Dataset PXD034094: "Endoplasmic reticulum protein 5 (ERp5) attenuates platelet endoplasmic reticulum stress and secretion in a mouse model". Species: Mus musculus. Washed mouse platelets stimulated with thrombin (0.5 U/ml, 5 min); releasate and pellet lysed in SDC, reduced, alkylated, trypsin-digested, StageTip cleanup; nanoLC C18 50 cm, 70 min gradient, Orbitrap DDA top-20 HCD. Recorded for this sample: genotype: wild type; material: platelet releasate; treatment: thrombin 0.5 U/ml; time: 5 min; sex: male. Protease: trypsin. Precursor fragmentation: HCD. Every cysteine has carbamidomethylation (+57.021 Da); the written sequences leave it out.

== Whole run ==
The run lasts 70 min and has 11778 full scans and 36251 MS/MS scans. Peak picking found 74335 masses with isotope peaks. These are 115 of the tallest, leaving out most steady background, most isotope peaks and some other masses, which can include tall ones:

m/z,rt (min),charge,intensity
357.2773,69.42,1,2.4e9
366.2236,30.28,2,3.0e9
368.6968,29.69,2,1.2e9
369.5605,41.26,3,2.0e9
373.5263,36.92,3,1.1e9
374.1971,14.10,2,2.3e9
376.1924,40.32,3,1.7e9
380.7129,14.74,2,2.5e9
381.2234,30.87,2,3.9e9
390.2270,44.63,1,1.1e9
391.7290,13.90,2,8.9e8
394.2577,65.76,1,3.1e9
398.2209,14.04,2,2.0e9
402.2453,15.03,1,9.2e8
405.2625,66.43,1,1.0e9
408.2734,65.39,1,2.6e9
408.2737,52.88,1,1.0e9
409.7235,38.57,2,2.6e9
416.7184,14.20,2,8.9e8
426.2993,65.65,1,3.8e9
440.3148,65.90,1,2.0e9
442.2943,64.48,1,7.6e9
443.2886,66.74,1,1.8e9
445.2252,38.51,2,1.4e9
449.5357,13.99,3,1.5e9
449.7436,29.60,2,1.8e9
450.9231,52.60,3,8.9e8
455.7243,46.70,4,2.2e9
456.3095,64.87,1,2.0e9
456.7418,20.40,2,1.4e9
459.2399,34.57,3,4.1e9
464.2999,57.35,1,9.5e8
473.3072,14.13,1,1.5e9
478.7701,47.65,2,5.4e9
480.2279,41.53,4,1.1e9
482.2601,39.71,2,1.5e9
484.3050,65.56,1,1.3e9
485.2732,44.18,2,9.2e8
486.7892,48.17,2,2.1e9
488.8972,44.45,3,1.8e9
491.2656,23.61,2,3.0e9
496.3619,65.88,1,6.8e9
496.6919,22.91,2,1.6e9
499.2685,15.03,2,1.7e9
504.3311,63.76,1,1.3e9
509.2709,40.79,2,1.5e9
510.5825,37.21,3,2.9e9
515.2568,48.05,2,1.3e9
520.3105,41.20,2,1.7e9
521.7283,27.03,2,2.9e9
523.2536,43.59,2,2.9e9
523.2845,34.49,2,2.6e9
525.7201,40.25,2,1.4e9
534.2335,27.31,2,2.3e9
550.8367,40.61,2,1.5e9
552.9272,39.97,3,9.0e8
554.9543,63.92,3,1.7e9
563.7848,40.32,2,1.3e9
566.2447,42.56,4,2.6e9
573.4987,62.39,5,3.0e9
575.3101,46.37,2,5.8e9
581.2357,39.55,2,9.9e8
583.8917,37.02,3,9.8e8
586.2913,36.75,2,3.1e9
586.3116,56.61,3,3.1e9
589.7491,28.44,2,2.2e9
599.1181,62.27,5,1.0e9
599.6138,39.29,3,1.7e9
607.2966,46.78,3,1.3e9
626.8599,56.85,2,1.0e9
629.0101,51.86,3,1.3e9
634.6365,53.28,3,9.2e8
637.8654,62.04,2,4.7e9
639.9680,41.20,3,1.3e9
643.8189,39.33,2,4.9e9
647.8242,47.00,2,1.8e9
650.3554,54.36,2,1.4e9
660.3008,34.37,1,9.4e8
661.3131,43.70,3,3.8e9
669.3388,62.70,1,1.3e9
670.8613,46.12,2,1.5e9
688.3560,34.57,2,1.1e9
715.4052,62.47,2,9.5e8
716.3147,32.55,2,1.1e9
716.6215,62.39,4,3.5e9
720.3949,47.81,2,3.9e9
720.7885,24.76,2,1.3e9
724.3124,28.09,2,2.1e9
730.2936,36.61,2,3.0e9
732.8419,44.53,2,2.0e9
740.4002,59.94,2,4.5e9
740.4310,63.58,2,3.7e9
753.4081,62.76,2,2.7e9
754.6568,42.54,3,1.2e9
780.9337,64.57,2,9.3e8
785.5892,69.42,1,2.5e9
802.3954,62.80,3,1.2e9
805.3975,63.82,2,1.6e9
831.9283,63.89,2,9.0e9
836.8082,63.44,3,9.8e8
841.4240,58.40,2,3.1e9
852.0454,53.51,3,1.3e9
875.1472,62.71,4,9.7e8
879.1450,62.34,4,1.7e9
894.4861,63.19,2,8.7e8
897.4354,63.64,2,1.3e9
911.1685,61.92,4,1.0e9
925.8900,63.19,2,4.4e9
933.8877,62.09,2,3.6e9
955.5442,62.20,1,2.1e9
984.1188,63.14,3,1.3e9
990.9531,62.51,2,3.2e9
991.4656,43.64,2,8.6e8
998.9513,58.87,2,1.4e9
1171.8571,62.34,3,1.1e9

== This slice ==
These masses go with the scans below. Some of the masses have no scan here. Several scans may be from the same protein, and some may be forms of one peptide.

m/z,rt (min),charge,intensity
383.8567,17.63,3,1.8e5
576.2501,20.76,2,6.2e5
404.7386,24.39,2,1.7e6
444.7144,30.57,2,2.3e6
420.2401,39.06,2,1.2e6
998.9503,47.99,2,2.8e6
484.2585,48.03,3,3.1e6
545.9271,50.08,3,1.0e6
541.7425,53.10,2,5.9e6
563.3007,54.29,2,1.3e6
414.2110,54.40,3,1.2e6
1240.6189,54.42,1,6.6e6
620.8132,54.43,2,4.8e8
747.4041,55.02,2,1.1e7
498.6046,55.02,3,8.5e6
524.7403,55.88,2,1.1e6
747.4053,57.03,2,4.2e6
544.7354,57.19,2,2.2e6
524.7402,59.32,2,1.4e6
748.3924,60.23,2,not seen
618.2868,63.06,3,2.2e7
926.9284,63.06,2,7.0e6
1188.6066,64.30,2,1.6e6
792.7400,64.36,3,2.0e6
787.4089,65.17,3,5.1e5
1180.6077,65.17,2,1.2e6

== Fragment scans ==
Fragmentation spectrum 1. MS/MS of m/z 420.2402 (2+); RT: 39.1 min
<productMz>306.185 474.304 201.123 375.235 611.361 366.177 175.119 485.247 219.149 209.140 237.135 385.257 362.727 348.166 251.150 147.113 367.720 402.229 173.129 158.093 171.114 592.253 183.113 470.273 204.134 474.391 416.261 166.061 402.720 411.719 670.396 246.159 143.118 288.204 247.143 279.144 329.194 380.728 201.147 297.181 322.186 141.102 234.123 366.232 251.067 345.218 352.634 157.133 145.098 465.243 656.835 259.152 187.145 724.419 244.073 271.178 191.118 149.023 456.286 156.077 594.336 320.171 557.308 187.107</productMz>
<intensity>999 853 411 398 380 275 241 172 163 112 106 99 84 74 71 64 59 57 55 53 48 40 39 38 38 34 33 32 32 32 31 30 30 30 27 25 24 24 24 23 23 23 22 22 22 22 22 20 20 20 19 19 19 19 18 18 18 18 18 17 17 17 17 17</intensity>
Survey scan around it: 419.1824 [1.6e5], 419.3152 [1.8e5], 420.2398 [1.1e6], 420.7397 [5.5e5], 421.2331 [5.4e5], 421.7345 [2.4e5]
Fragment assignments: 175.119 = y1 | 288.204 = y2 | 375.235 = y3 | 474.304 = y4 | 611.361 = y5 | 306.185 = y5(2+) | 362.727 = y6(2+) | 366.177 = b3 | 465.243 = b4 | 158.093 = y1-NH3 | 271.178 = y2-NH3 | 594.336 = y5-NH3 | 297.181 = y5-H2O(2+) | 348.166 = b3-H2O | 201.123 = a2 | 187.107 = int(VS) | 209.140 = int(HV-CO) | 237.135 = int(HV) | 251.150 = int(LH)
Peptide call: DLHVSLR, almost certain, 99%
Protein: Angiotensin-converting enzyme (Ace, P09470)

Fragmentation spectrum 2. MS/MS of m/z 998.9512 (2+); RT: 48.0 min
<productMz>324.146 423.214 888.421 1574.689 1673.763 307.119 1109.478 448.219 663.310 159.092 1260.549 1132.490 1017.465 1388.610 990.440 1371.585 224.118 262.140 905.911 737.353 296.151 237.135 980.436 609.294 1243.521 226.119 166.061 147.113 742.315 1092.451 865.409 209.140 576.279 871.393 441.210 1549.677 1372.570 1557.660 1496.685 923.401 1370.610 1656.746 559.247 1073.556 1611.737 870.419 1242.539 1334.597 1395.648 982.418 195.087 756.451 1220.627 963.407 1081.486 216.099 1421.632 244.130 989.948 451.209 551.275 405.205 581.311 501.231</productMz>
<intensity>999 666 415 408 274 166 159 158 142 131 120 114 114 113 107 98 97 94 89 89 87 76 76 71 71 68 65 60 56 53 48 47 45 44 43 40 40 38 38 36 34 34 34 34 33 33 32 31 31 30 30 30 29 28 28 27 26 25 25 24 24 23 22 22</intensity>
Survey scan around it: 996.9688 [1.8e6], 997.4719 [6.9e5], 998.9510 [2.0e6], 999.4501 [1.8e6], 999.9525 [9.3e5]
Fragment assignments: 147.113 = y1 | 262.140 = y2 | 448.219 = y3 | 576.279 = y4 | 663.310 = y5 | 888.421 = y7 | 1017.465 = y8 | 1132.490 = y9 | 1260.549 = y10 | 1388.610 = y11 | 1574.689 = y12 | 1673.763 = y13 | 905.911 = y14(2+) | 324.146 = b2 | 423.214 = b3 | 609.294 = b4 | 737.353 = b5 | 865.409 = b6 | 980.436 = b7 | 1109.478 = b8 | 1334.597 = b10 | 1421.632 = b11 | 1549.677 = b12 | 244.130 = y2-H2O | 559.247 = y4-NH3 | 870.419 = y7-H2O | 871.393 = y7-NH3 | 1242.539 = y10-H2O | 1243.521 = y10-NH3 | 1371.585 = y11-NH3 | 1557.660 = y12-NH3 | 405.205 = b3-H2O | 963.407 = b7-NH3 | 1092.451 = b8-NH3 | 296.151 = a2 | 1081.486 = a8 | 989.948 = p-H2O(2+) | 990.440 = p-NH3(2+) | 209.140 = int(HV-CO) | 216.099 = int(QS) | 226.119 = int(PQ) | 237.135 = int(HV) | 441.210 = int(PQSQ) | 551.275 = int(HVWQ) | 742.315 = int(PQSQWD) | 159.092 = imm(W)
Peptide call: WHVWQQDEPQSQWDK, almost certain, 99%
Protein: Apolipoprotein A-I (Apoa1, Q00623)

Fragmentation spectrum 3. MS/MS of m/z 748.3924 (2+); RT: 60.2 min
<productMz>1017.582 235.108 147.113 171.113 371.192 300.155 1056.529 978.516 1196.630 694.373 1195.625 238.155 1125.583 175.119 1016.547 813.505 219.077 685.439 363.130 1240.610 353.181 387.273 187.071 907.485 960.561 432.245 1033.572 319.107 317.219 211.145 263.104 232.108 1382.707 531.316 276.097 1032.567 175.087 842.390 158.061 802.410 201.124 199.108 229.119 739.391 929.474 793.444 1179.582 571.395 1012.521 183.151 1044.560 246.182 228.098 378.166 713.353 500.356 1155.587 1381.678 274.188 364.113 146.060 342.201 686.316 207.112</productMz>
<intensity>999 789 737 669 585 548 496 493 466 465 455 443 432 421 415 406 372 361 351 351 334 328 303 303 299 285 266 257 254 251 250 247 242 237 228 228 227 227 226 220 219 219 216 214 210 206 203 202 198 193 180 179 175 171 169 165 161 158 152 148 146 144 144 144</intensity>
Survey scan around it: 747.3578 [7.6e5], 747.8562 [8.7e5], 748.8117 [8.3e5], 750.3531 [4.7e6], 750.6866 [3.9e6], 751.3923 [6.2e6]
Fragment assignments: 147.113 = y1 | 246.182 = y2 | 317.219 = y3 | 432.245 = y4 | 531.316 = y5 | 694.373 = y6 | 793.444 = y7 | 907.485 = y8 | 978.516 = y9 | 1125.583 = y10 | 1240.610 = y11 | 371.192 = b3 | 802.410 = b7 | 1179.582 = b10 | 238.155 = b2-H2O | 353.181 = b3-H2O | 686.316 = b6-NH3 | 739.391 = p-H2O(2+) | 378.166 = int(YVD)
Peptide call: [Formyl]-VKDFANVYVDAVK, more likely than not, 75% / VK[Formyl]DFANVYVDAVK, less likely, 15%
Protein: Apolipoprotein A-I (Apoa1, Q00623)

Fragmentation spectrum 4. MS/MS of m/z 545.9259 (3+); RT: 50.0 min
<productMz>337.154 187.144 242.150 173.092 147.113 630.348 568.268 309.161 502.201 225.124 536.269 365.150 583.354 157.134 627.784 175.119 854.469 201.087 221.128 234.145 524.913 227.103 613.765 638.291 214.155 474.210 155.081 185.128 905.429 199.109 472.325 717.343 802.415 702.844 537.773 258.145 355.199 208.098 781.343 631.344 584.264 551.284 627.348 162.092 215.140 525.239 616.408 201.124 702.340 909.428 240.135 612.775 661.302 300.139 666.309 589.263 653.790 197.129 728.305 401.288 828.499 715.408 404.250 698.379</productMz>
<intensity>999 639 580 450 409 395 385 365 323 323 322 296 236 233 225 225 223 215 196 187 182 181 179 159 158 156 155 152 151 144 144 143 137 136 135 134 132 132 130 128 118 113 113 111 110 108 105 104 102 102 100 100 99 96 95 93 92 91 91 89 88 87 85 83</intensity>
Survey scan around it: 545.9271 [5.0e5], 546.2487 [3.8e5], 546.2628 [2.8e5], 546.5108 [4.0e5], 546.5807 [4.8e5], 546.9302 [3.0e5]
Fragment assignments: nothing assigned
Peptide call: no reliable match

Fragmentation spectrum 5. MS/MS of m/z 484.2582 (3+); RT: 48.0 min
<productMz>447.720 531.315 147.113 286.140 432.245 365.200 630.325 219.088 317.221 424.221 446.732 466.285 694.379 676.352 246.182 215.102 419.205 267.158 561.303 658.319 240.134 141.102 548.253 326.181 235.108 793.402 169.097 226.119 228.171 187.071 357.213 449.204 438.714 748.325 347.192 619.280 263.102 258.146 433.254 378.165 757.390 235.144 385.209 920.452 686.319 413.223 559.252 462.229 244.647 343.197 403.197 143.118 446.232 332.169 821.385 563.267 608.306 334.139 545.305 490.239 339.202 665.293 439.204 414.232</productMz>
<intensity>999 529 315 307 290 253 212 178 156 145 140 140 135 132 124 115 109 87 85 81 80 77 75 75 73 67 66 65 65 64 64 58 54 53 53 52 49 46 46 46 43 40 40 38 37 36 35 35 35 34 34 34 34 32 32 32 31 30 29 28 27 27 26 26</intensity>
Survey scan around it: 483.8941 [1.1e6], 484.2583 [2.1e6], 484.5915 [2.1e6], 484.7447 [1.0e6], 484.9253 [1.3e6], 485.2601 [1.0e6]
Fragment assignments: 147.113 = y1 | 246.182 = y2 | 317.221 = y3 | 432.245 = y4 | 531.315 = y5 | 694.379 = y6 | 676.352 = y12(2+) | 228.171 = b2 | 343.197 = b3 | 561.303 = b5 | 658.319 = b6 | 757.390 = b7 | 920.452 = b8 | 414.232 = y4-H2O | 630.325 = a6 | 286.140 = int(VDA) | 334.139 = int(DFA) | 378.165 = int(YVD) | 385.209 = int(VDAV) | 449.204 = int(YVDA)
Peptide call: VKDFAN[Ammonia-loss]VYVDAVK, more likely than not, 75%
Protein: Apolipoprotein A-I (Apoa1, Q00623), if the peptide is right

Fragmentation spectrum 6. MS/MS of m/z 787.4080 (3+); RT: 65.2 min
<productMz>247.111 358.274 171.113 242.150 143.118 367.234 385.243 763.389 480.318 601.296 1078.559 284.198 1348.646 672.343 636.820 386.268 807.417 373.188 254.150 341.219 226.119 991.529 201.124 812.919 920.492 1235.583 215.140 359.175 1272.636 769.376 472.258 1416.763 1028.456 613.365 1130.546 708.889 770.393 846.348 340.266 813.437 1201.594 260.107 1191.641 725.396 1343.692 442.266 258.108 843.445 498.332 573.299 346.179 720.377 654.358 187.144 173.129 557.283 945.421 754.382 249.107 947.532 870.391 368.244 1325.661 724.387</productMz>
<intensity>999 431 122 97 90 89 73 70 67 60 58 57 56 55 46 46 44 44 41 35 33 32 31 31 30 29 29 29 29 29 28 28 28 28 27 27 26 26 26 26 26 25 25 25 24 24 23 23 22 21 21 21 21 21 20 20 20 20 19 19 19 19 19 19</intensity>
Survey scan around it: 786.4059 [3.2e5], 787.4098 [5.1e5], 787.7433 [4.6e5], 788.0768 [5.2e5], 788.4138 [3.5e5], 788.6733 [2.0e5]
Fragment assignments: 247.111 = y2 | 346.179 = y3 | 171.113 = b2 | 284.198 = b3 | 385.243 = b4 | 498.332 = b5 | 613.365 = b6 | 843.445 = b8 | 1130.546 = b11 | 1201.594 = b12 | 1272.636 = b13 | 1343.692 = b14 | 367.234 = b4-H2O | 480.318 = b5-H2O | 724.387 = b7-H2O | 1325.661 = b14-H2O | 143.118 = a2 | 173.129 = int(VT-CO) | 187.144 = int(LT-CO) | 201.124 = int(VT) | 215.140 = int(LT) | 242.150 = int(LQ) | 260.107 = int(QM) | 341.219 = int(VLQ) | 359.175 = int(QMV) | 373.188 = int(LQM) | 442.266 = int(TVLQ) | 472.258 = int(VLQM)
Peptide call: AVLTIDETGTEAAAVTVLQMVPM, almost certain, 99%
Protein: Alpha-1-antitrypsin 1-1 (Serpina1a, P07758)

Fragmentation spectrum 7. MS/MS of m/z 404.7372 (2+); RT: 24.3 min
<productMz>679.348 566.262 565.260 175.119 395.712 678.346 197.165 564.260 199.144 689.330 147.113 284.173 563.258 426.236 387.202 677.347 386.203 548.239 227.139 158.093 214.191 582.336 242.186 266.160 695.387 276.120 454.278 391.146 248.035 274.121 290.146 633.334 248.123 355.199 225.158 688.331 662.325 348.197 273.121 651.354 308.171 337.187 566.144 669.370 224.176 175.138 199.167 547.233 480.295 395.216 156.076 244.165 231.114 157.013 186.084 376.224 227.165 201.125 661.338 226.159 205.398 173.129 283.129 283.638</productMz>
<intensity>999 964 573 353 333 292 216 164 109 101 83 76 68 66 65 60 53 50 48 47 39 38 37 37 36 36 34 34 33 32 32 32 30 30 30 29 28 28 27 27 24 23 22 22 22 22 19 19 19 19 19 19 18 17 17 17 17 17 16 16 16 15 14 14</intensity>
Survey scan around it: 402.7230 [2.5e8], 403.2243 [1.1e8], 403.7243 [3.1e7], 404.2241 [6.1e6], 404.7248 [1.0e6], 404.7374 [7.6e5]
Fragment assignments: 147.113 = y1 | 284.173 = y2 | 454.278 = y4 | 582.336 = y5 | 669.370 = y6 | 227.139 = b2 | 355.199 = b3 | 426.236 = b4 | 266.160 = y2-H2O | 651.354 = y6-H2O | 337.187 = b3-H2O | 199.144 = a2
Peptide call: [Delta:H(2)C(2)]-LSQAVHK, less likely, 35%
Protein: Alpha-1-antitrypsin 1-1 (Serpina1a, P07758) (or a close relative), if the peptide is right

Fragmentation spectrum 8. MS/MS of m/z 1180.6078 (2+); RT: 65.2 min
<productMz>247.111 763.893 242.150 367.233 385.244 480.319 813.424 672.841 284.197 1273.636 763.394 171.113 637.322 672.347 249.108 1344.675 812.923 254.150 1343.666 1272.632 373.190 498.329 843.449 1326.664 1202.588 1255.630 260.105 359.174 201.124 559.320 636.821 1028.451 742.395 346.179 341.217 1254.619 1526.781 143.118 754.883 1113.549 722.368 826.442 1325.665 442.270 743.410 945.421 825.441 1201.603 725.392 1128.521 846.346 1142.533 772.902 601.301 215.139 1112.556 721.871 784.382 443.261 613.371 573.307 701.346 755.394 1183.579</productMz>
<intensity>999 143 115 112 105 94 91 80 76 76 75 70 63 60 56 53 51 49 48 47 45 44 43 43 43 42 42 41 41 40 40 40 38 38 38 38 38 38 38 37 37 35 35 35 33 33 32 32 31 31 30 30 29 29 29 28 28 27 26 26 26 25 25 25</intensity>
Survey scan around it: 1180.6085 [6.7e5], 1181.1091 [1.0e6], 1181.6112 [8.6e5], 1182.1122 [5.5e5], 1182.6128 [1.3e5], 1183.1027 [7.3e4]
Same neutral mass as scan 6, at another charge and at about the same time. The peaks in common include scan 6's b4, b5, b8, b12, b13, b14, y2 and y3.
Fragment assignments: 247.111 = y2 | 346.179 = y3 | 171.113 = b2 | 284.197 = b3 | 385.244 = b4 | 498.329 = b5 | 742.395 = b7 | 843.449 = b8 | 1201.603 = b12 | 1272.632 = b13 | 1343.666 = b14 | 367.233 = b4-H2O | 480.319 = b5-H2O | 825.441 = b8-H2O | 1112.556 = b11-H2O | 1183.579 = b12-H2O | 1254.619 = b13-H2O | 1325.665 = b14-H2O | 143.118 = a2 | 201.124 = int(VT) | 215.139 = int(LT) | 242.150 = int(LQ) | 260.105 = int(QM) | 341.217 = int(VLQ) | 359.174 = int(QMV) | 373.190 = int(LQM) | 1255.630 = b13-H2O 13C | 1326.664 = b14-H2O 13C | 1344.675 = b14 13C
Peptide call: AVLTIDETGTEAAAVTVLQMVPM, almost certain, 99%
Protein: Alpha-1-antitrypsin 1-1 (Serpina1a, P07758)

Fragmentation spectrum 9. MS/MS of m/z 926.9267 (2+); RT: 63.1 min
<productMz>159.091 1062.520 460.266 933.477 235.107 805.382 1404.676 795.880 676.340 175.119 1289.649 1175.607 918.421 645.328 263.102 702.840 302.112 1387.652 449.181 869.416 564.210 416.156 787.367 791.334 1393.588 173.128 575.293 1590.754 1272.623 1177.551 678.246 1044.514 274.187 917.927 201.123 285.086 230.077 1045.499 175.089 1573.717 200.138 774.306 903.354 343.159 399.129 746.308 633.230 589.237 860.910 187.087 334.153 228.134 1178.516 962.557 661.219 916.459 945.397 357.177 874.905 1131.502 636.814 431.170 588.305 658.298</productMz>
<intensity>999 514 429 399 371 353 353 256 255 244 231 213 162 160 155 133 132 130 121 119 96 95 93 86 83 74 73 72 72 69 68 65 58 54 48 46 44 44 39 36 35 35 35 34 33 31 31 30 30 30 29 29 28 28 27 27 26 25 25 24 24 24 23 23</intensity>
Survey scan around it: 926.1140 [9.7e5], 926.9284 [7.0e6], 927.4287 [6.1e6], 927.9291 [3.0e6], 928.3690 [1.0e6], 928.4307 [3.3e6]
Fragment assignments: 175.119 = y1 | 274.187 = y2 | 460.266 = y3 | 575.293 = y4 | 676.340 = y5 | 805.382 = y6 | 933.477 = y7 | 1062.520 = y8 | 1175.607 = y9 | 588.305 = y9(2+) | 1289.649 = y10 | 645.328 = y10(2+) | 1404.676 = y11 | 702.840 = y11(2+) | 1590.754 = y12 | 795.880 = y12(2+) | 869.416 = y13(2+) | 263.102 = b2 | 449.181 = b3 | 564.210 = b4 | 678.246 = b5 | 791.334 = b6 | 1393.588 = b11 | 787.367 = y6-H2O | 916.459 = y7-NH3 | 1044.514 = y8-H2O | 1045.499 = y8-NH3 | 1272.623 = y10-NH3 | 636.814 = y10-NH3(2+) | 1387.652 = y11-NH3 | 1573.717 = y12-NH3 | 431.170 = b3-H2O | 661.219 = b5-NH3 | 774.306 = b6-NH3 | 903.354 = b7-NH3 | 235.107 = a2 | 917.927 = p-H2O(2+) | 918.421 = p-NH3(2+) | 200.138 = int(NL-CO) | 228.134 = int(NL) | 230.077 = int(DN) | 302.112 = int(WD) | 334.153 = int(FW) | 343.159 = int(DNL) | 357.177 = int(NLE) | 416.156 = int(WDN) | 159.091 = imm(W)
Peptide call: DFWDNLEKETDWVR, almost certain, 99%
Protein: Apolipoprotein A-I (Apoa1, Q00623)

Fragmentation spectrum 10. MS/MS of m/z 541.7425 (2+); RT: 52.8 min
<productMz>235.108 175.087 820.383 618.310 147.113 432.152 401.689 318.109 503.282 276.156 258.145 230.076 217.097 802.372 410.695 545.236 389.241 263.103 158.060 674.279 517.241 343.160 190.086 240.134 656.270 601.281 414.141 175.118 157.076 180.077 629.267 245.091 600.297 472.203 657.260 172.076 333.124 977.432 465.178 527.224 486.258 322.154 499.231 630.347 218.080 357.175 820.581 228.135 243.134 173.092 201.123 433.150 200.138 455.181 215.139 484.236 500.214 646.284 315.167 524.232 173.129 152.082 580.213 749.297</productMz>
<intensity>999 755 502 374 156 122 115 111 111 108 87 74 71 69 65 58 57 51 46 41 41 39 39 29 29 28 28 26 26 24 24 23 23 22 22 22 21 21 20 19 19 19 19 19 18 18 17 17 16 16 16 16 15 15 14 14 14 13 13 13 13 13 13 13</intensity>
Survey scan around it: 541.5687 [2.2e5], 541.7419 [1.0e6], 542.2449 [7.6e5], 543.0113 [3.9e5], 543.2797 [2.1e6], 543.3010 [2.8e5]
Against scan 9, the neutral mass is about 770.37 Da lighter. Recurring here: scan 9's b2. Moved by the same mass, divided by the ion's charge: scan 9's y12 to 820.383 (y6 here), y12(2+) to 410.695 (y6(2+) here).
Fragment assignments: 147.113 = y1 | 276.156 = y2 | 389.241 = y3 | 503.282 = y4 | 618.310 = y5 | 820.383 = y6 | 410.695 = y6(2+) | 263.103 = b2 | 465.178 = b3 | 258.145 = y2-H2O | 486.258 = y4-NH3 | 600.297 = y5-H2O | 601.281 = y5-NH3 | 802.372 = y6-H2O | 401.689 = y6-H2O(2+) | 245.091 = b2-H2O | 235.108 = a2 | 200.138 = int(NL-CO) | 215.139 = int(LE-CO) | 228.135 = int(NL) | 230.076 = int(DN) | 243.134 = int(LE) | 318.109 = int(W[Oxidation]D) | 343.160 = int(DNL) | 357.175 = int(NLE) | 432.152 = int(W[Oxidation]DN) | 472.203 = int(DNLE) | 545.236 = int(W[Oxidation]DNL)
Peptide call: DFW[Oxidation]DNLEK, highly likely, 90%
Protein: Apolipoprotein A-I (Apoa1, Q00623)

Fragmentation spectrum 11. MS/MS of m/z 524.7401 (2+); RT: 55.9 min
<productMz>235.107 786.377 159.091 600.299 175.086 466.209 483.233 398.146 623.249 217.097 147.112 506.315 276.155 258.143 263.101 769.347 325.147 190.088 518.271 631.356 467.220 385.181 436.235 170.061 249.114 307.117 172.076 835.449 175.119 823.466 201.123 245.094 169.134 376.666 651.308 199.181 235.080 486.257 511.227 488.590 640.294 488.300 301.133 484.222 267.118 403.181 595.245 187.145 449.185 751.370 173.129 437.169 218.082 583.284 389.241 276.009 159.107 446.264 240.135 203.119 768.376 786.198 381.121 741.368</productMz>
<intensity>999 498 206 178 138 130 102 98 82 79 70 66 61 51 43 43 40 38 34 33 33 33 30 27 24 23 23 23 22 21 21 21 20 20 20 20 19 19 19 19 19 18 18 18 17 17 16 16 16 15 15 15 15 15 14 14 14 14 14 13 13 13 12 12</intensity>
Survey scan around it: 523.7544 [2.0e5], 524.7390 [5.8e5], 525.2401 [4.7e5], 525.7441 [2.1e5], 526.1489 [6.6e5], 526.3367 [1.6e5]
Relative to scan 10, the neutral mass is about 34.00 Da lighter. Recurring here: scan 10's b2, y1, y2 and y3. Moved by the same mass: that scan's y6 to 786.377.
Fragment assignments: 147.112 = y1 | 276.155 = y2 | 389.241 = y3 | 600.299 = y5 | 786.377 = y6 | 467.220 = y7(2+) | 263.101 = b2 | 449.185 = b3 | 258.143 = y2-H2O | 486.257 = y4-NH3 | 768.376 = y6-H2O | 769.347 = y6-NH3 | 385.181 = y6-NH3(2+) | 245.094 = b2-H2O | 235.107 = a2 | 398.146 = int(WD[Dehydrated]N) | 511.227 = int(WD[Dehydrated]NL) | 159.091 = imm(W)
Peptide call: DFWD[Dehydrated]NLEK, highly likely, 90%
Protein: Apolipoprotein A-I (Apoa1, Q00623)

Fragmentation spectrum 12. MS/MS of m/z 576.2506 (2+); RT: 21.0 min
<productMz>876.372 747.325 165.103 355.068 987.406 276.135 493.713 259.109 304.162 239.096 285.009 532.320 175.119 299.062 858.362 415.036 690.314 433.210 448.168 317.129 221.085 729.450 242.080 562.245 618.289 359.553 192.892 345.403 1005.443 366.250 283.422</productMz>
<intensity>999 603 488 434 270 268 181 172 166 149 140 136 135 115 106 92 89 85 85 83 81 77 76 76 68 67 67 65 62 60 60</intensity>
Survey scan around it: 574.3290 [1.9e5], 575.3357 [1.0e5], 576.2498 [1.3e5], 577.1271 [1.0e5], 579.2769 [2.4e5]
Fragment assignments: 175.119 = y1 | 304.162 = y2 | 433.210 = y3 | 562.245 = y4 | 690.314 = y5 | 747.325 = y6 | 876.372 = y7 | 276.135 = b2 | 858.362 = y7-H2O | 987.406 = y8-NH3 | 493.713 = y8-H2O(2+) | 259.109 = b2-NH3
Peptide call: FQEGQEEER, almost certain, 99%
Protein: Coagulation factor XIII A chain (F13a1, Q8BH61)

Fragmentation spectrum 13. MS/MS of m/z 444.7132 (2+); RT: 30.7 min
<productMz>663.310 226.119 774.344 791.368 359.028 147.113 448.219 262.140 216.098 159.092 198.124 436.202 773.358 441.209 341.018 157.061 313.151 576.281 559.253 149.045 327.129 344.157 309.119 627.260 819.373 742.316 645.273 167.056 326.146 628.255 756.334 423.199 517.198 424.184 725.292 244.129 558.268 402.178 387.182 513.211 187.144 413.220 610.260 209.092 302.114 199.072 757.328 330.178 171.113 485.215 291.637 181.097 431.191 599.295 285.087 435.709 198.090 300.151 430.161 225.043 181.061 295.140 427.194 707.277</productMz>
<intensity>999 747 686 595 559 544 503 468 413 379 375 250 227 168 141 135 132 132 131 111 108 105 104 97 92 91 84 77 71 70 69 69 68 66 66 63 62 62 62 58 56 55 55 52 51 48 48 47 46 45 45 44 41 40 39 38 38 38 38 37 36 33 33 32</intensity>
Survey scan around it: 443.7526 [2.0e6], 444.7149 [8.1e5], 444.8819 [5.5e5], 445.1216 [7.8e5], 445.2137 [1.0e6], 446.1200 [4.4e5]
Against scan 2, this peptide measures about 1108.48 Da lighter. The peaks in common include that scan's y1, y2, y3, y4 and y5. Shifted by that mass: scan 2's b10 to 226.119 (b2 here), b11 to 313.151 (b3 here), b12 to 441.209 (b4 here).
Fragment assignments: 147.113 = y1 | 262.140 = y2 | 448.219 = y3 | 576.281 = y4 | 663.310 = y5 | 791.368 = y6 | 226.119 = b2 | 313.151 = b3 | 441.209 = b4 | 742.316 = b6 | 244.129 = y2-H2O | 431.191 = y3-NH3 | 558.268 = y4-H2O | 559.253 = y4-NH3 | 773.358 = y6-H2O | 774.344 = y6-NH3 | 387.182 = y6-H2O(2+) | 209.092 = b2-NH3 | 295.140 = b3-H2O | 423.199 = b4-H2O | 424.184 = b4-NH3 | 610.260 = b5-NH3 | 725.292 = b6-NH3 | 198.124 = a2 | 435.709 = p-H2O(2+) | 436.202 = p-NH3(2+) | 216.098 = int(QS) | 302.114 = int(WD) | 326.146 = int(QSQ-H2O) | 344.157 = int(QSQ) | 402.178 = int(SQW) | 159.092 = imm(W)
Peptide call: PQSQWDK, almost certain, 99%
Protein: Apolipoprotein A-I (Apoa1, Q00623)

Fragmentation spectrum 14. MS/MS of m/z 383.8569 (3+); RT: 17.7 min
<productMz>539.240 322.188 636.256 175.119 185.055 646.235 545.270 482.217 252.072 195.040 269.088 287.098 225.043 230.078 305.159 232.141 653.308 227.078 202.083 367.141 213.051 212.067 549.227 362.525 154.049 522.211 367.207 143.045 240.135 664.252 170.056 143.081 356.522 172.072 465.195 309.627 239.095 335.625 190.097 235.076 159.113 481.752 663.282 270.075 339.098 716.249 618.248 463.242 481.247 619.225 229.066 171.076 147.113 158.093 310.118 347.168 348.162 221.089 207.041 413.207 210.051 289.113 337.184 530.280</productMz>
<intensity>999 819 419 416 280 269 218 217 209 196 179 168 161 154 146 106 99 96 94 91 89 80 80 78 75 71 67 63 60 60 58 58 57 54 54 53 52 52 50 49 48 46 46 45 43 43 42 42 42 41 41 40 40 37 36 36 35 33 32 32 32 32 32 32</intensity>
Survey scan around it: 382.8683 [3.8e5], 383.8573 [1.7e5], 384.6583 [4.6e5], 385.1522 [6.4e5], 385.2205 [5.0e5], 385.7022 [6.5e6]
Fragment assignments: 175.119 = y1 | 232.141 = y2 | 347.168 = y3 | 545.270 = y5 | 337.184 = y6(2+) | 235.076 = b2 | 348.162 = b3 | 158.093 = y1-NH3 | 171.076 = b2-CH4SO | 413.207 = b4-CH4SO | 362.525 = p-CH4SO(3+)
Peptide call: SM[Oxidation]LEKPTDGR, more likely than not, 70%
Protein: Angiotensin-converting enzyme (Ace, P09470), if the peptide is right

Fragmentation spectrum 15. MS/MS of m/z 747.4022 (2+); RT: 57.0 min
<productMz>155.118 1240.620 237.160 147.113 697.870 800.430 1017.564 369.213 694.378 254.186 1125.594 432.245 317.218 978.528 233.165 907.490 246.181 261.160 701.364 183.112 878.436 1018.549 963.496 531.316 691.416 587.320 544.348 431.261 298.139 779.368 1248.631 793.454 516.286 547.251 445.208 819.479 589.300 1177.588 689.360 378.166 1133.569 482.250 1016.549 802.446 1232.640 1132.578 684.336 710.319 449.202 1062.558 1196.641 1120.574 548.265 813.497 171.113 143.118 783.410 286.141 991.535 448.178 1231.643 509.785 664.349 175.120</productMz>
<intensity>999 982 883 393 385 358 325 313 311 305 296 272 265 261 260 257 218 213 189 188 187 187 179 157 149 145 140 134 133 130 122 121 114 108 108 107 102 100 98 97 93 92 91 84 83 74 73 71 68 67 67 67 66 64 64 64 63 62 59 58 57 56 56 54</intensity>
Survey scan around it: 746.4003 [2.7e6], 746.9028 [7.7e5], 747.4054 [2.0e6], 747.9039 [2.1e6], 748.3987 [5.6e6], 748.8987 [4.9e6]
Fragment assignments: 147.113 = y1 | 246.181 = y2 | 317.218 = y3 | 432.245 = y4 | 531.316 = y5 | 694.378 = y6 | 793.454 = y7 | 907.490 = y8 | 978.528 = y9 | 1125.594 = y10 | 1240.620 = y11 | 254.186 = b2 | 369.213 = b3 | 516.286 = b4 | 587.320 = b5 | 701.364 = b6 | 800.430 = b7 | 963.496 = b8 | 482.250 = b8(2+) | 1062.558 = b9 | 1177.588 = b10 | 589.300 = b10(2+) | 1248.631 = b11 | 237.160 = b2-NH3 | 684.336 = b6-NH3 | 783.410 = b7-NH3 | 143.118 = int(AV-CO) | 171.113 = int(AV) | 286.141 = int(VDA) | 378.166 = int(YVD) | 449.202 = int(YVDA)
Peptide call: [Delta:H(2)C(2)]-VKDFANVYVDAVK, more likely than not, 80%
Protein: Apolipoprotein A-I (Apoa1, Q00623), if the peptide is right

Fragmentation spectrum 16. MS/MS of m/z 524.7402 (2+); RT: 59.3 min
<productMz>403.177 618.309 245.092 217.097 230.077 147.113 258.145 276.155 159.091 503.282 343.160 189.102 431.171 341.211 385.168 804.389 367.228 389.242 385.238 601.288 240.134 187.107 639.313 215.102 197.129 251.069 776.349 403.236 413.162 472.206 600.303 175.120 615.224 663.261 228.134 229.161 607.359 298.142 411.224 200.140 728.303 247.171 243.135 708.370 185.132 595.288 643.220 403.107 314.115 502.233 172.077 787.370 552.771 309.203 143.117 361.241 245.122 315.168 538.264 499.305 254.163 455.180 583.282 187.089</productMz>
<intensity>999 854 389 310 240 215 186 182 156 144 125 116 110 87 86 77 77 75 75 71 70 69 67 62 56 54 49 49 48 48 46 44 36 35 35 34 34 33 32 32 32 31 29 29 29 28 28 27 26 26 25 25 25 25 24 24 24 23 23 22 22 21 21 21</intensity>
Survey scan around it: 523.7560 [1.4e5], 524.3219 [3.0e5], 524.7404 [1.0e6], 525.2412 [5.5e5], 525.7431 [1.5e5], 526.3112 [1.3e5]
Same precursor as scan 11, but 3 min later. A modification may sit on another residue here, which would move the fragments between the two sites. The peaks in common include that scan's y1, y2 and y3.
Fragment assignments: 147.113 = y1 | 276.155 = y2 | 389.242 = y3 | 503.282 = y4 | 618.309 = y5 | 804.389 = y6 | 245.092 = b2 | 431.171 = b3 | 258.145 = y2-H2O | 600.303 = y5-H2O | 601.288 = y5-NH3 | 413.162 = b3-H2O | 643.220 = b5-NH3 | 217.097 = a2 | 403.177 = a3 | 200.140 = int(NL-CO) | 228.134 = int(NL) | 230.077 = int(DN) | 243.135 = int(LE) | 343.160 = int(DNL) | 472.206 = int(DNLE) | 159.091 = imm(W)
Peptide call: D[Dehydrated]FWDNLEK, highly likely, 90%
Protein: Apolipoprotein A-I (Apoa1, Q00623)

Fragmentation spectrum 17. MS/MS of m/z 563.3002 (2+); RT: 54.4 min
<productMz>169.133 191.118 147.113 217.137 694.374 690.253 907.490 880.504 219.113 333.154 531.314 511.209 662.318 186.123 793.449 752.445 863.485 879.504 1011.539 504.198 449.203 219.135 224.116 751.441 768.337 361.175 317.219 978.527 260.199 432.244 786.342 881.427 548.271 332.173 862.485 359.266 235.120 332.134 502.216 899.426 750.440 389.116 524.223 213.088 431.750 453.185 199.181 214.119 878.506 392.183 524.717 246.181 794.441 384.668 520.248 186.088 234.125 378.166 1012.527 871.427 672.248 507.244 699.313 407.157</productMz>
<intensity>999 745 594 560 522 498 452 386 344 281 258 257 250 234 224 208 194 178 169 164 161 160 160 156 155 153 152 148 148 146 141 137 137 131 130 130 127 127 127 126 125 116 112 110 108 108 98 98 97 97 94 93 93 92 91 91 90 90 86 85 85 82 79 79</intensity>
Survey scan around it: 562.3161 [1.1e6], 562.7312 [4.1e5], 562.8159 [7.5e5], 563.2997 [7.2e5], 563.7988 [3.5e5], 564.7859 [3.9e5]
Fragment assignments: 147.113 = y1 | 246.181 = y2 | 317.219 = y3 | 432.244 = y4 | 531.314 = y5 | 694.374 = y6 | 793.449 = y7 | 907.490 = y8 | 978.527 = y9 | 219.113 = b2 | 333.154 = b3 | 191.118 = a2 | 378.166 = int(YVD) | 449.203 = int(YVDA)
Peptide call: FANVYVDAVK, almost certain, 99%
Protein: Apolipoprotein A-I (Apoa1, Q00623)

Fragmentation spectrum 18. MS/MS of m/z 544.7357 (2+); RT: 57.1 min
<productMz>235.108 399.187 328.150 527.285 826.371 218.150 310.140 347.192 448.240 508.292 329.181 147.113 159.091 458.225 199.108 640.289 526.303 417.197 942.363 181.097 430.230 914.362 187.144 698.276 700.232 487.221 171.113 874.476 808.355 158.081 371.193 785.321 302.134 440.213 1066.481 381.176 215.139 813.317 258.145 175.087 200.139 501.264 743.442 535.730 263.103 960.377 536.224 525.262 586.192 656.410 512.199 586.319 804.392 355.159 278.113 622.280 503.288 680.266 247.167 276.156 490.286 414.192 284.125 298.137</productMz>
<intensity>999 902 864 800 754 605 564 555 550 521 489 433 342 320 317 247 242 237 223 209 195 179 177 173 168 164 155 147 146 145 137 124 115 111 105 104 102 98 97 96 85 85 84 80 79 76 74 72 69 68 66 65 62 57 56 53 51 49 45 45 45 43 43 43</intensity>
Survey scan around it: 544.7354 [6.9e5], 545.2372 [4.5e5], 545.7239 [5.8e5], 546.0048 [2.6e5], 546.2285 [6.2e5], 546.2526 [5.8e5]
Relative to scan 10, the neutral mass is about 5.99 Da heavier. The peaks in common include that scan's b2, y1, y2 and y4. Shifted by that mass: scan 10's y6 to 826.371.
Fragment assignments: 147.113 = y1 | 276.156 = y2 | 503.288 = y4 | 640.289 = y5 | 826.371 = y6 | 487.221 = y7(2+) | 263.103 = b2 | 586.192 = b4 | 700.232 = b5 | 813.317 = b6 | 942.363 = b7 | 258.145 = y2-H2O | 622.280 = y5-H2O | 808.355 = y6-H2O | 235.108 = a2 | 785.321 = a6 | 914.362 = a7 | 535.730 = p-H2O(2+) | 536.224 = p-NH3(2+) | 159.091 = imm(W)
Peptide call: DFWDNLEK, carrying a sodium ion in place of a proton (+21.982 Da) at an undetermined site, highly likely, 90%
Protein: Apolipoprotein A-I (Apoa1, Q00623)

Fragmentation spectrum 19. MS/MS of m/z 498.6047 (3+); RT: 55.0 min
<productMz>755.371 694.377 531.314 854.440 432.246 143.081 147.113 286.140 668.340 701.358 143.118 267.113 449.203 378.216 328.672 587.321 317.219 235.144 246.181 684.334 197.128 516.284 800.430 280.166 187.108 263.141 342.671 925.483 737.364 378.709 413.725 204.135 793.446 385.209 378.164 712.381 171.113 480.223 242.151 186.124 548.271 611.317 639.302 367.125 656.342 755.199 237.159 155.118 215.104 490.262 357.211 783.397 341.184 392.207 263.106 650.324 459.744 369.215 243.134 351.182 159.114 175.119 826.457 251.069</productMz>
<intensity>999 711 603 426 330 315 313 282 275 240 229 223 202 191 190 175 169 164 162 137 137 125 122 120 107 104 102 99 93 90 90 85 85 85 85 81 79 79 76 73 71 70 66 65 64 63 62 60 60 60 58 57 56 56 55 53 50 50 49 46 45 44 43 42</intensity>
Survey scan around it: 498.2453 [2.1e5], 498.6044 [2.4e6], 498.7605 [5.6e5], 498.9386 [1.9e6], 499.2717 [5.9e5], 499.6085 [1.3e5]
Against scan 17, this peptide measures about 368.21 Da heavier. Recurring here: that scan's y1, y2, y3, y4, y5, y6 and y7. Shifted by that mass: that scan's b2 to 587.321 (b5 here), b3 to 701.358 (b6 here).
Fragment assignments: 147.113 = y1 | 246.181 = y2 | 317.219 = y3 | 159.114 = y3(2+) | 432.246 = y4 | 531.314 = y5 | 694.377 = y6 | 793.446 = y7 | 369.215 = b3 | 516.284 = b4 | 587.321 = b5 | 701.358 = b6 | 351.182 = b6(2+) | 800.430 = b7 | 237.159 = b2-NH3 | 684.334 = b6-NH3 | 342.671 = b6-NH3(2+) | 783.397 = b7-NH3 | 392.207 = b7-NH3(2+) | 286.140 = int(VDA) | 378.164 = int(YVD) | 385.209 = int(VDAV) | 449.203 = int(YVDA)
Peptide call: [Delta:H(2)C(2)]-VKDFANVYVDAVK, highly likely, 85%
Protein: Apolipoprotein A-I (Apoa1, Q00623)

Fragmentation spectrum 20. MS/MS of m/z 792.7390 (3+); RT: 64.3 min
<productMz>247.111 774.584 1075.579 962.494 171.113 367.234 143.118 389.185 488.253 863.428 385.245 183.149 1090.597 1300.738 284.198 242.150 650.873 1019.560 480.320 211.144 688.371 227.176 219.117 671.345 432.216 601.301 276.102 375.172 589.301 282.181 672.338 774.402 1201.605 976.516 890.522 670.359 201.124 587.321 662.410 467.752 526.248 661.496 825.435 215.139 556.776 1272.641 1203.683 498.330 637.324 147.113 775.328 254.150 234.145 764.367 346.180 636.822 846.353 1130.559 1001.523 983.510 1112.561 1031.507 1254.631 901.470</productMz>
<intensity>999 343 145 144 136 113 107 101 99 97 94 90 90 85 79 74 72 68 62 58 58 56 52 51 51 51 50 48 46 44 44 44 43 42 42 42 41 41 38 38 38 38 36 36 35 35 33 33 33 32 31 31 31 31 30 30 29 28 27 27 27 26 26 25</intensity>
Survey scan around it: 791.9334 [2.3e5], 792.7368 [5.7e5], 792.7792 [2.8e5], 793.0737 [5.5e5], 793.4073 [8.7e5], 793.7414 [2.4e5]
Relative to scan 6, the neutral mass is about 15.99 Da heavier. The peaks in common include that scan's b3, b4, b5, b11, b12, b13, y2 and y3.
Fragment assignments: 247.111 = y2 | 346.180 = y3 | 171.113 = b2 | 284.198 = b3 | 385.245 = b4 | 498.330 = b5 | 1001.523 = b10 | 1130.559 = b11 | 1201.605 = b12 | 1272.641 = b13 | 670.359 = y6-CH4SO | 367.234 = b4-H2O | 480.320 = b5-H2O | 825.435 = b8-H2O | 983.510 = b10-H2O | 1112.561 = b11-H2O | 1254.631 = b13-H2O | 143.118 = a2 | 201.124 = int(VT) | 215.139 = int(LT) | 242.150 = int(LQ) | 276.102 = int(QM[Oxidation]) | 375.172 = int(QM[Oxidation]V) | 389.185 = int(LQM[Oxidation]) | 488.253 = int(VLQM[Oxidation])
Peptide call: AVLTIDETGTEAAAVTVLQM[Oxidation]VPM, highly likely, 90%
Protein: Alpha-1-antitrypsin 1-1 (Serpina1a, P07758)

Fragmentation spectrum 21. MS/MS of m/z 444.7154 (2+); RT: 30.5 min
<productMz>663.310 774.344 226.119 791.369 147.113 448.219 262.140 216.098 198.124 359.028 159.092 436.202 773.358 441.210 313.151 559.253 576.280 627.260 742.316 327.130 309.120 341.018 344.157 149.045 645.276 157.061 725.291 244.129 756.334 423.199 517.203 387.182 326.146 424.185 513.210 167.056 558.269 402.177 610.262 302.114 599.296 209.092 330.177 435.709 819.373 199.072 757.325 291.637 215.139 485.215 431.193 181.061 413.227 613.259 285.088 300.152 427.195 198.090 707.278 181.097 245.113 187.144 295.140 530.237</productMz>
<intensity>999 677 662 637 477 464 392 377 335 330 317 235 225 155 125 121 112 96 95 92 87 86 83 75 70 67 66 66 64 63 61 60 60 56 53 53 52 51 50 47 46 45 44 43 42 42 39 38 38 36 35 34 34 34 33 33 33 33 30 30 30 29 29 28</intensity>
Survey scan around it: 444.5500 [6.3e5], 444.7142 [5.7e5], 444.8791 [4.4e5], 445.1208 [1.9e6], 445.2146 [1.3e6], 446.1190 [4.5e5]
Same precursor as scan 13 and at about the same time. The peaks in common include scan 13's b4, b6, y1, y2, y3, y4, y5 and y6.
Fragment assignments: 147.113 = y1 | 262.140 = y2 | 448.219 = y3 | 576.280 = y4 | 663.310 = y5 | 791.369 = y6 | 226.119 = b2 | 313.151 = b3 | 441.210 = b4 | 742.316 = b6 | 244.129 = y2-H2O | 245.113 = y2-NH3 | 431.193 = y3-NH3 | 558.269 = y4-H2O | 559.253 = y4-NH3 | 773.358 = y6-H2O | 774.344 = y6-NH3 | 387.182 = y6-H2O(2+) | 209.092 = b2-NH3 | 295.140 = b3-H2O | 423.199 = b4-H2O | 424.185 = b4-NH3 | 610.262 = b5-NH3 | 725.291 = b6-NH3 | 198.124 = a2 | 435.709 = p-H2O(2+) | 436.202 = p-NH3(2+) | 216.098 = int(QS) | 302.114 = int(WD) | 326.146 = int(QSQ-H2O) | 344.157 = int(QSQ) | 402.177 = int(SQW) | 517.203 = int(SQWD) | 530.237 = int(QSQW) | 159.092 = imm(W)
Peptide call: PQSQWDK, almost certain, 99%
Protein: Apolipoprotein A-I (Apoa1, Q00623)

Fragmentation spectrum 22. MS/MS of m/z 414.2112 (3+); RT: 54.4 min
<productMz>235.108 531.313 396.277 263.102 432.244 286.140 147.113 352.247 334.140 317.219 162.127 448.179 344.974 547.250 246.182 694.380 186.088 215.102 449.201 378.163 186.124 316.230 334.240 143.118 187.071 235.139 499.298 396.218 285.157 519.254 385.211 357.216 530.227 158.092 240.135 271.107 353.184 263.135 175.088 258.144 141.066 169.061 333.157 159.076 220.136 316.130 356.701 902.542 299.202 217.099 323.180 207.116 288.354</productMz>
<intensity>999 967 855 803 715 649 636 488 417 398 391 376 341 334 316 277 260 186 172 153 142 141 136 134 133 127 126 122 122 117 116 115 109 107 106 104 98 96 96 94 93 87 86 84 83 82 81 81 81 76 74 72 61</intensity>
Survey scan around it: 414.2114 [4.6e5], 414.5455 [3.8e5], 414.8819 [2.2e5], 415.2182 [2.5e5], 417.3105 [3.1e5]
Relative to scan 17, the neutral mass is about 115.03 Da heavier. Recurring here: scan 17's y1, y2, y3, y4, y5 and y6. Shifted by that mass: scan 17's b2 to 334.140 (b3 here), b3 to 448.179 (b4 here).
Fragment assignments: 147.113 = y1 | 246.182 = y2 | 317.219 = y3 | 432.244 = y4 | 531.313 = y5 | 694.380 = y6 | 263.102 = b2 | 334.140 = b3 | 448.179 = b4 | 547.250 = b5 | 316.130 = b3-H2O | 530.227 = b5-NH3 | 235.108 = a2 | 519.254 = a5 | 158.092 = int(AN-CO) | 159.076 = int(DA-CO) | 186.088 = int(AN) | 187.071 = int(DA) | 215.102 = int(VD) | 285.157 = int(ANV) | 286.140 = int(VDA) | 333.157 = int(FAN) | 378.163 = int(YVD) | 449.201 = int(YVDA)
Peptide call: DFANVYVDAVK, almost certain, 99%
Protein: Apolipoprotein A-I (Apoa1, Q00623)

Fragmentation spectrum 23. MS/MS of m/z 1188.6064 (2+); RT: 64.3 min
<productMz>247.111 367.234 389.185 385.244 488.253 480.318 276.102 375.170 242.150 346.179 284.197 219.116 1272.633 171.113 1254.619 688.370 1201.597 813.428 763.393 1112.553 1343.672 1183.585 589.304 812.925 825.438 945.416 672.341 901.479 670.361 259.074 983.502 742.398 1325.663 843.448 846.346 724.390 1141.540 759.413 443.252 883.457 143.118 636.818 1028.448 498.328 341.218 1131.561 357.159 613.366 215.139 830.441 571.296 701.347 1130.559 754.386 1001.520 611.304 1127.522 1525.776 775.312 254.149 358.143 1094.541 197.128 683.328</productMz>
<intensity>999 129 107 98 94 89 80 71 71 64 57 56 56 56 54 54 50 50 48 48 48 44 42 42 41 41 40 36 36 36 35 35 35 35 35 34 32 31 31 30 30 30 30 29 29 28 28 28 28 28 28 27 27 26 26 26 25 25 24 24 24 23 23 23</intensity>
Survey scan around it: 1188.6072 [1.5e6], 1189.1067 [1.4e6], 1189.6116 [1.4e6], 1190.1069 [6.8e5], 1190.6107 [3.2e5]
Same neutral mass as scan 20, in a different charge state and at about the same time. Recurring here: scan 20's b4, b5, b10, b11, b12, b13, y2 and y3.
Fragment assignments: 247.111 = y2 | 346.179 = y3 | 171.113 = b2 | 284.197 = b3 | 385.244 = b4 | 498.328 = b5 | 742.398 = b7 | 843.448 = b8 | 1001.520 = b10 | 1130.559 = b11 | 1201.597 = b12 | 1272.633 = b13 | 1343.672 = b14 | 670.361 = y6-CH4SO | 367.234 = b4-H2O | 480.318 = b5-H2O | 724.390 = b7-H2O | 825.438 = b8-H2O | 983.502 = b10-H2O | 1112.553 = b11-H2O | 1183.585 = b12-H2O | 1254.619 = b13-H2O | 1325.663 = b14-H2O | 1525.776 = b16-H2O | 143.118 = a2 | 197.128 = int(VP) | 215.139 = int(LT) | 242.150 = int(LQ) | 276.102 = int(QM[Oxidation]) | 341.218 = int(VLQ) | 375.170 = int(QM[Oxidation]V) | 389.185 = int(LQM[Oxidation]) | 443.252 = int(LTID) | 488.253 = int(VLQM[Oxidation]) | 1131.561 = b11 13C
Peptide call: AVLTIDETGTEAAAVTVLQM[Oxidation]VPM, almost certain, 99%
Protein: Alpha-1-antitrypsin 1-1 (Serpina1a, P07758)

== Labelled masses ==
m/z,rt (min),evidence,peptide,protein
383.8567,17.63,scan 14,SM[Oxidation]LEKPTDGR (uncertain),"Ace, if the peptide is right"
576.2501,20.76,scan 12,FQEGQEEER,F13a1
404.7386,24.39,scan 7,[Delta:H(2)C(2)]-LSQAVHK (only a guess),"Serpina1a (or a close relative), if the peptide is right"
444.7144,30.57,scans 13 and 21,PQSQWDK,Apoa1
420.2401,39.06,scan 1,DLHVSLR,Ace
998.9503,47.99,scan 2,WHVWQQDEPQSQWDK,Apoa1
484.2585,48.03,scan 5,VKDFAN[Ammonia-loss]VYVDAVK (uncertain),"Apoa1, if the peptide is right"
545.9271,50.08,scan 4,unknown,-
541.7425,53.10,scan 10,DFW[Oxidation]DNLEK,Apoa1
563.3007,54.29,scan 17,FANVYVDAVK,Apoa1
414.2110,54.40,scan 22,DFANVYVDAVK,Apoa1
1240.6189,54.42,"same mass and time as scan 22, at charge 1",DFANVYVDAVK,Apoa1
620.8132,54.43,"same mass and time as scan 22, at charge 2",DFANVYVDAVK,Apoa1
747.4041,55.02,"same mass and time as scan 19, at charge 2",[Delta:H(2)C(2)]-VKDFANVYVDAVK,Apoa1
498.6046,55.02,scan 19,[Delta:H(2)C(2)]-VKDFANVYVDAVK,Apoa1
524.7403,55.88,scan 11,DFWD[Dehydrated]NLEK,Apoa1
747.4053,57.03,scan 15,[Delta:H(2)C(2)]-VKDFANVYVDAVK (uncertain),"Apoa1, if the peptide is right"
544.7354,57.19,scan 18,DFWDNLEK with a sodium ion in place of a proton (+21.982 Da); the site is not settled,Apoa1
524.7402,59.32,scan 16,D[Dehydrated]FWDNLEK,Apoa1
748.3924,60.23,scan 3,[Formyl]-VKDFANVYVDAVK (site uncertain),Apoa1
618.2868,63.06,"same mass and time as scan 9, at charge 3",DFWDNLEKETDWVR,Apoa1
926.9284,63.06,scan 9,DFWDNLEKETDWVR,Apoa1
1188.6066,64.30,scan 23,AVLTIDETGTEAAAVTVLQM[Oxidation]VPM,Serpina1a
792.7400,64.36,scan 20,AVLTIDETGTEAAAVTVLQM[Oxidation]VPM,Serpina1a
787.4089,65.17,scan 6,AVLTIDETGTEAAAVTVLQMVPM,Serpina1a
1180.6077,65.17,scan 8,AVLTIDETGTEAAAVTVLQMVPM,Serpina1a

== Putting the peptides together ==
- Scans 2, 3, 9, 10, 11, 13, 16, 17, 18, 19, 21 and 22: 7 peptides of Apolipoprotein A-I (Apoa1, Q00623). These scans cover residues 19-46 and 93-106 of its 264 residues. Scans 5 and 15 may belong here too.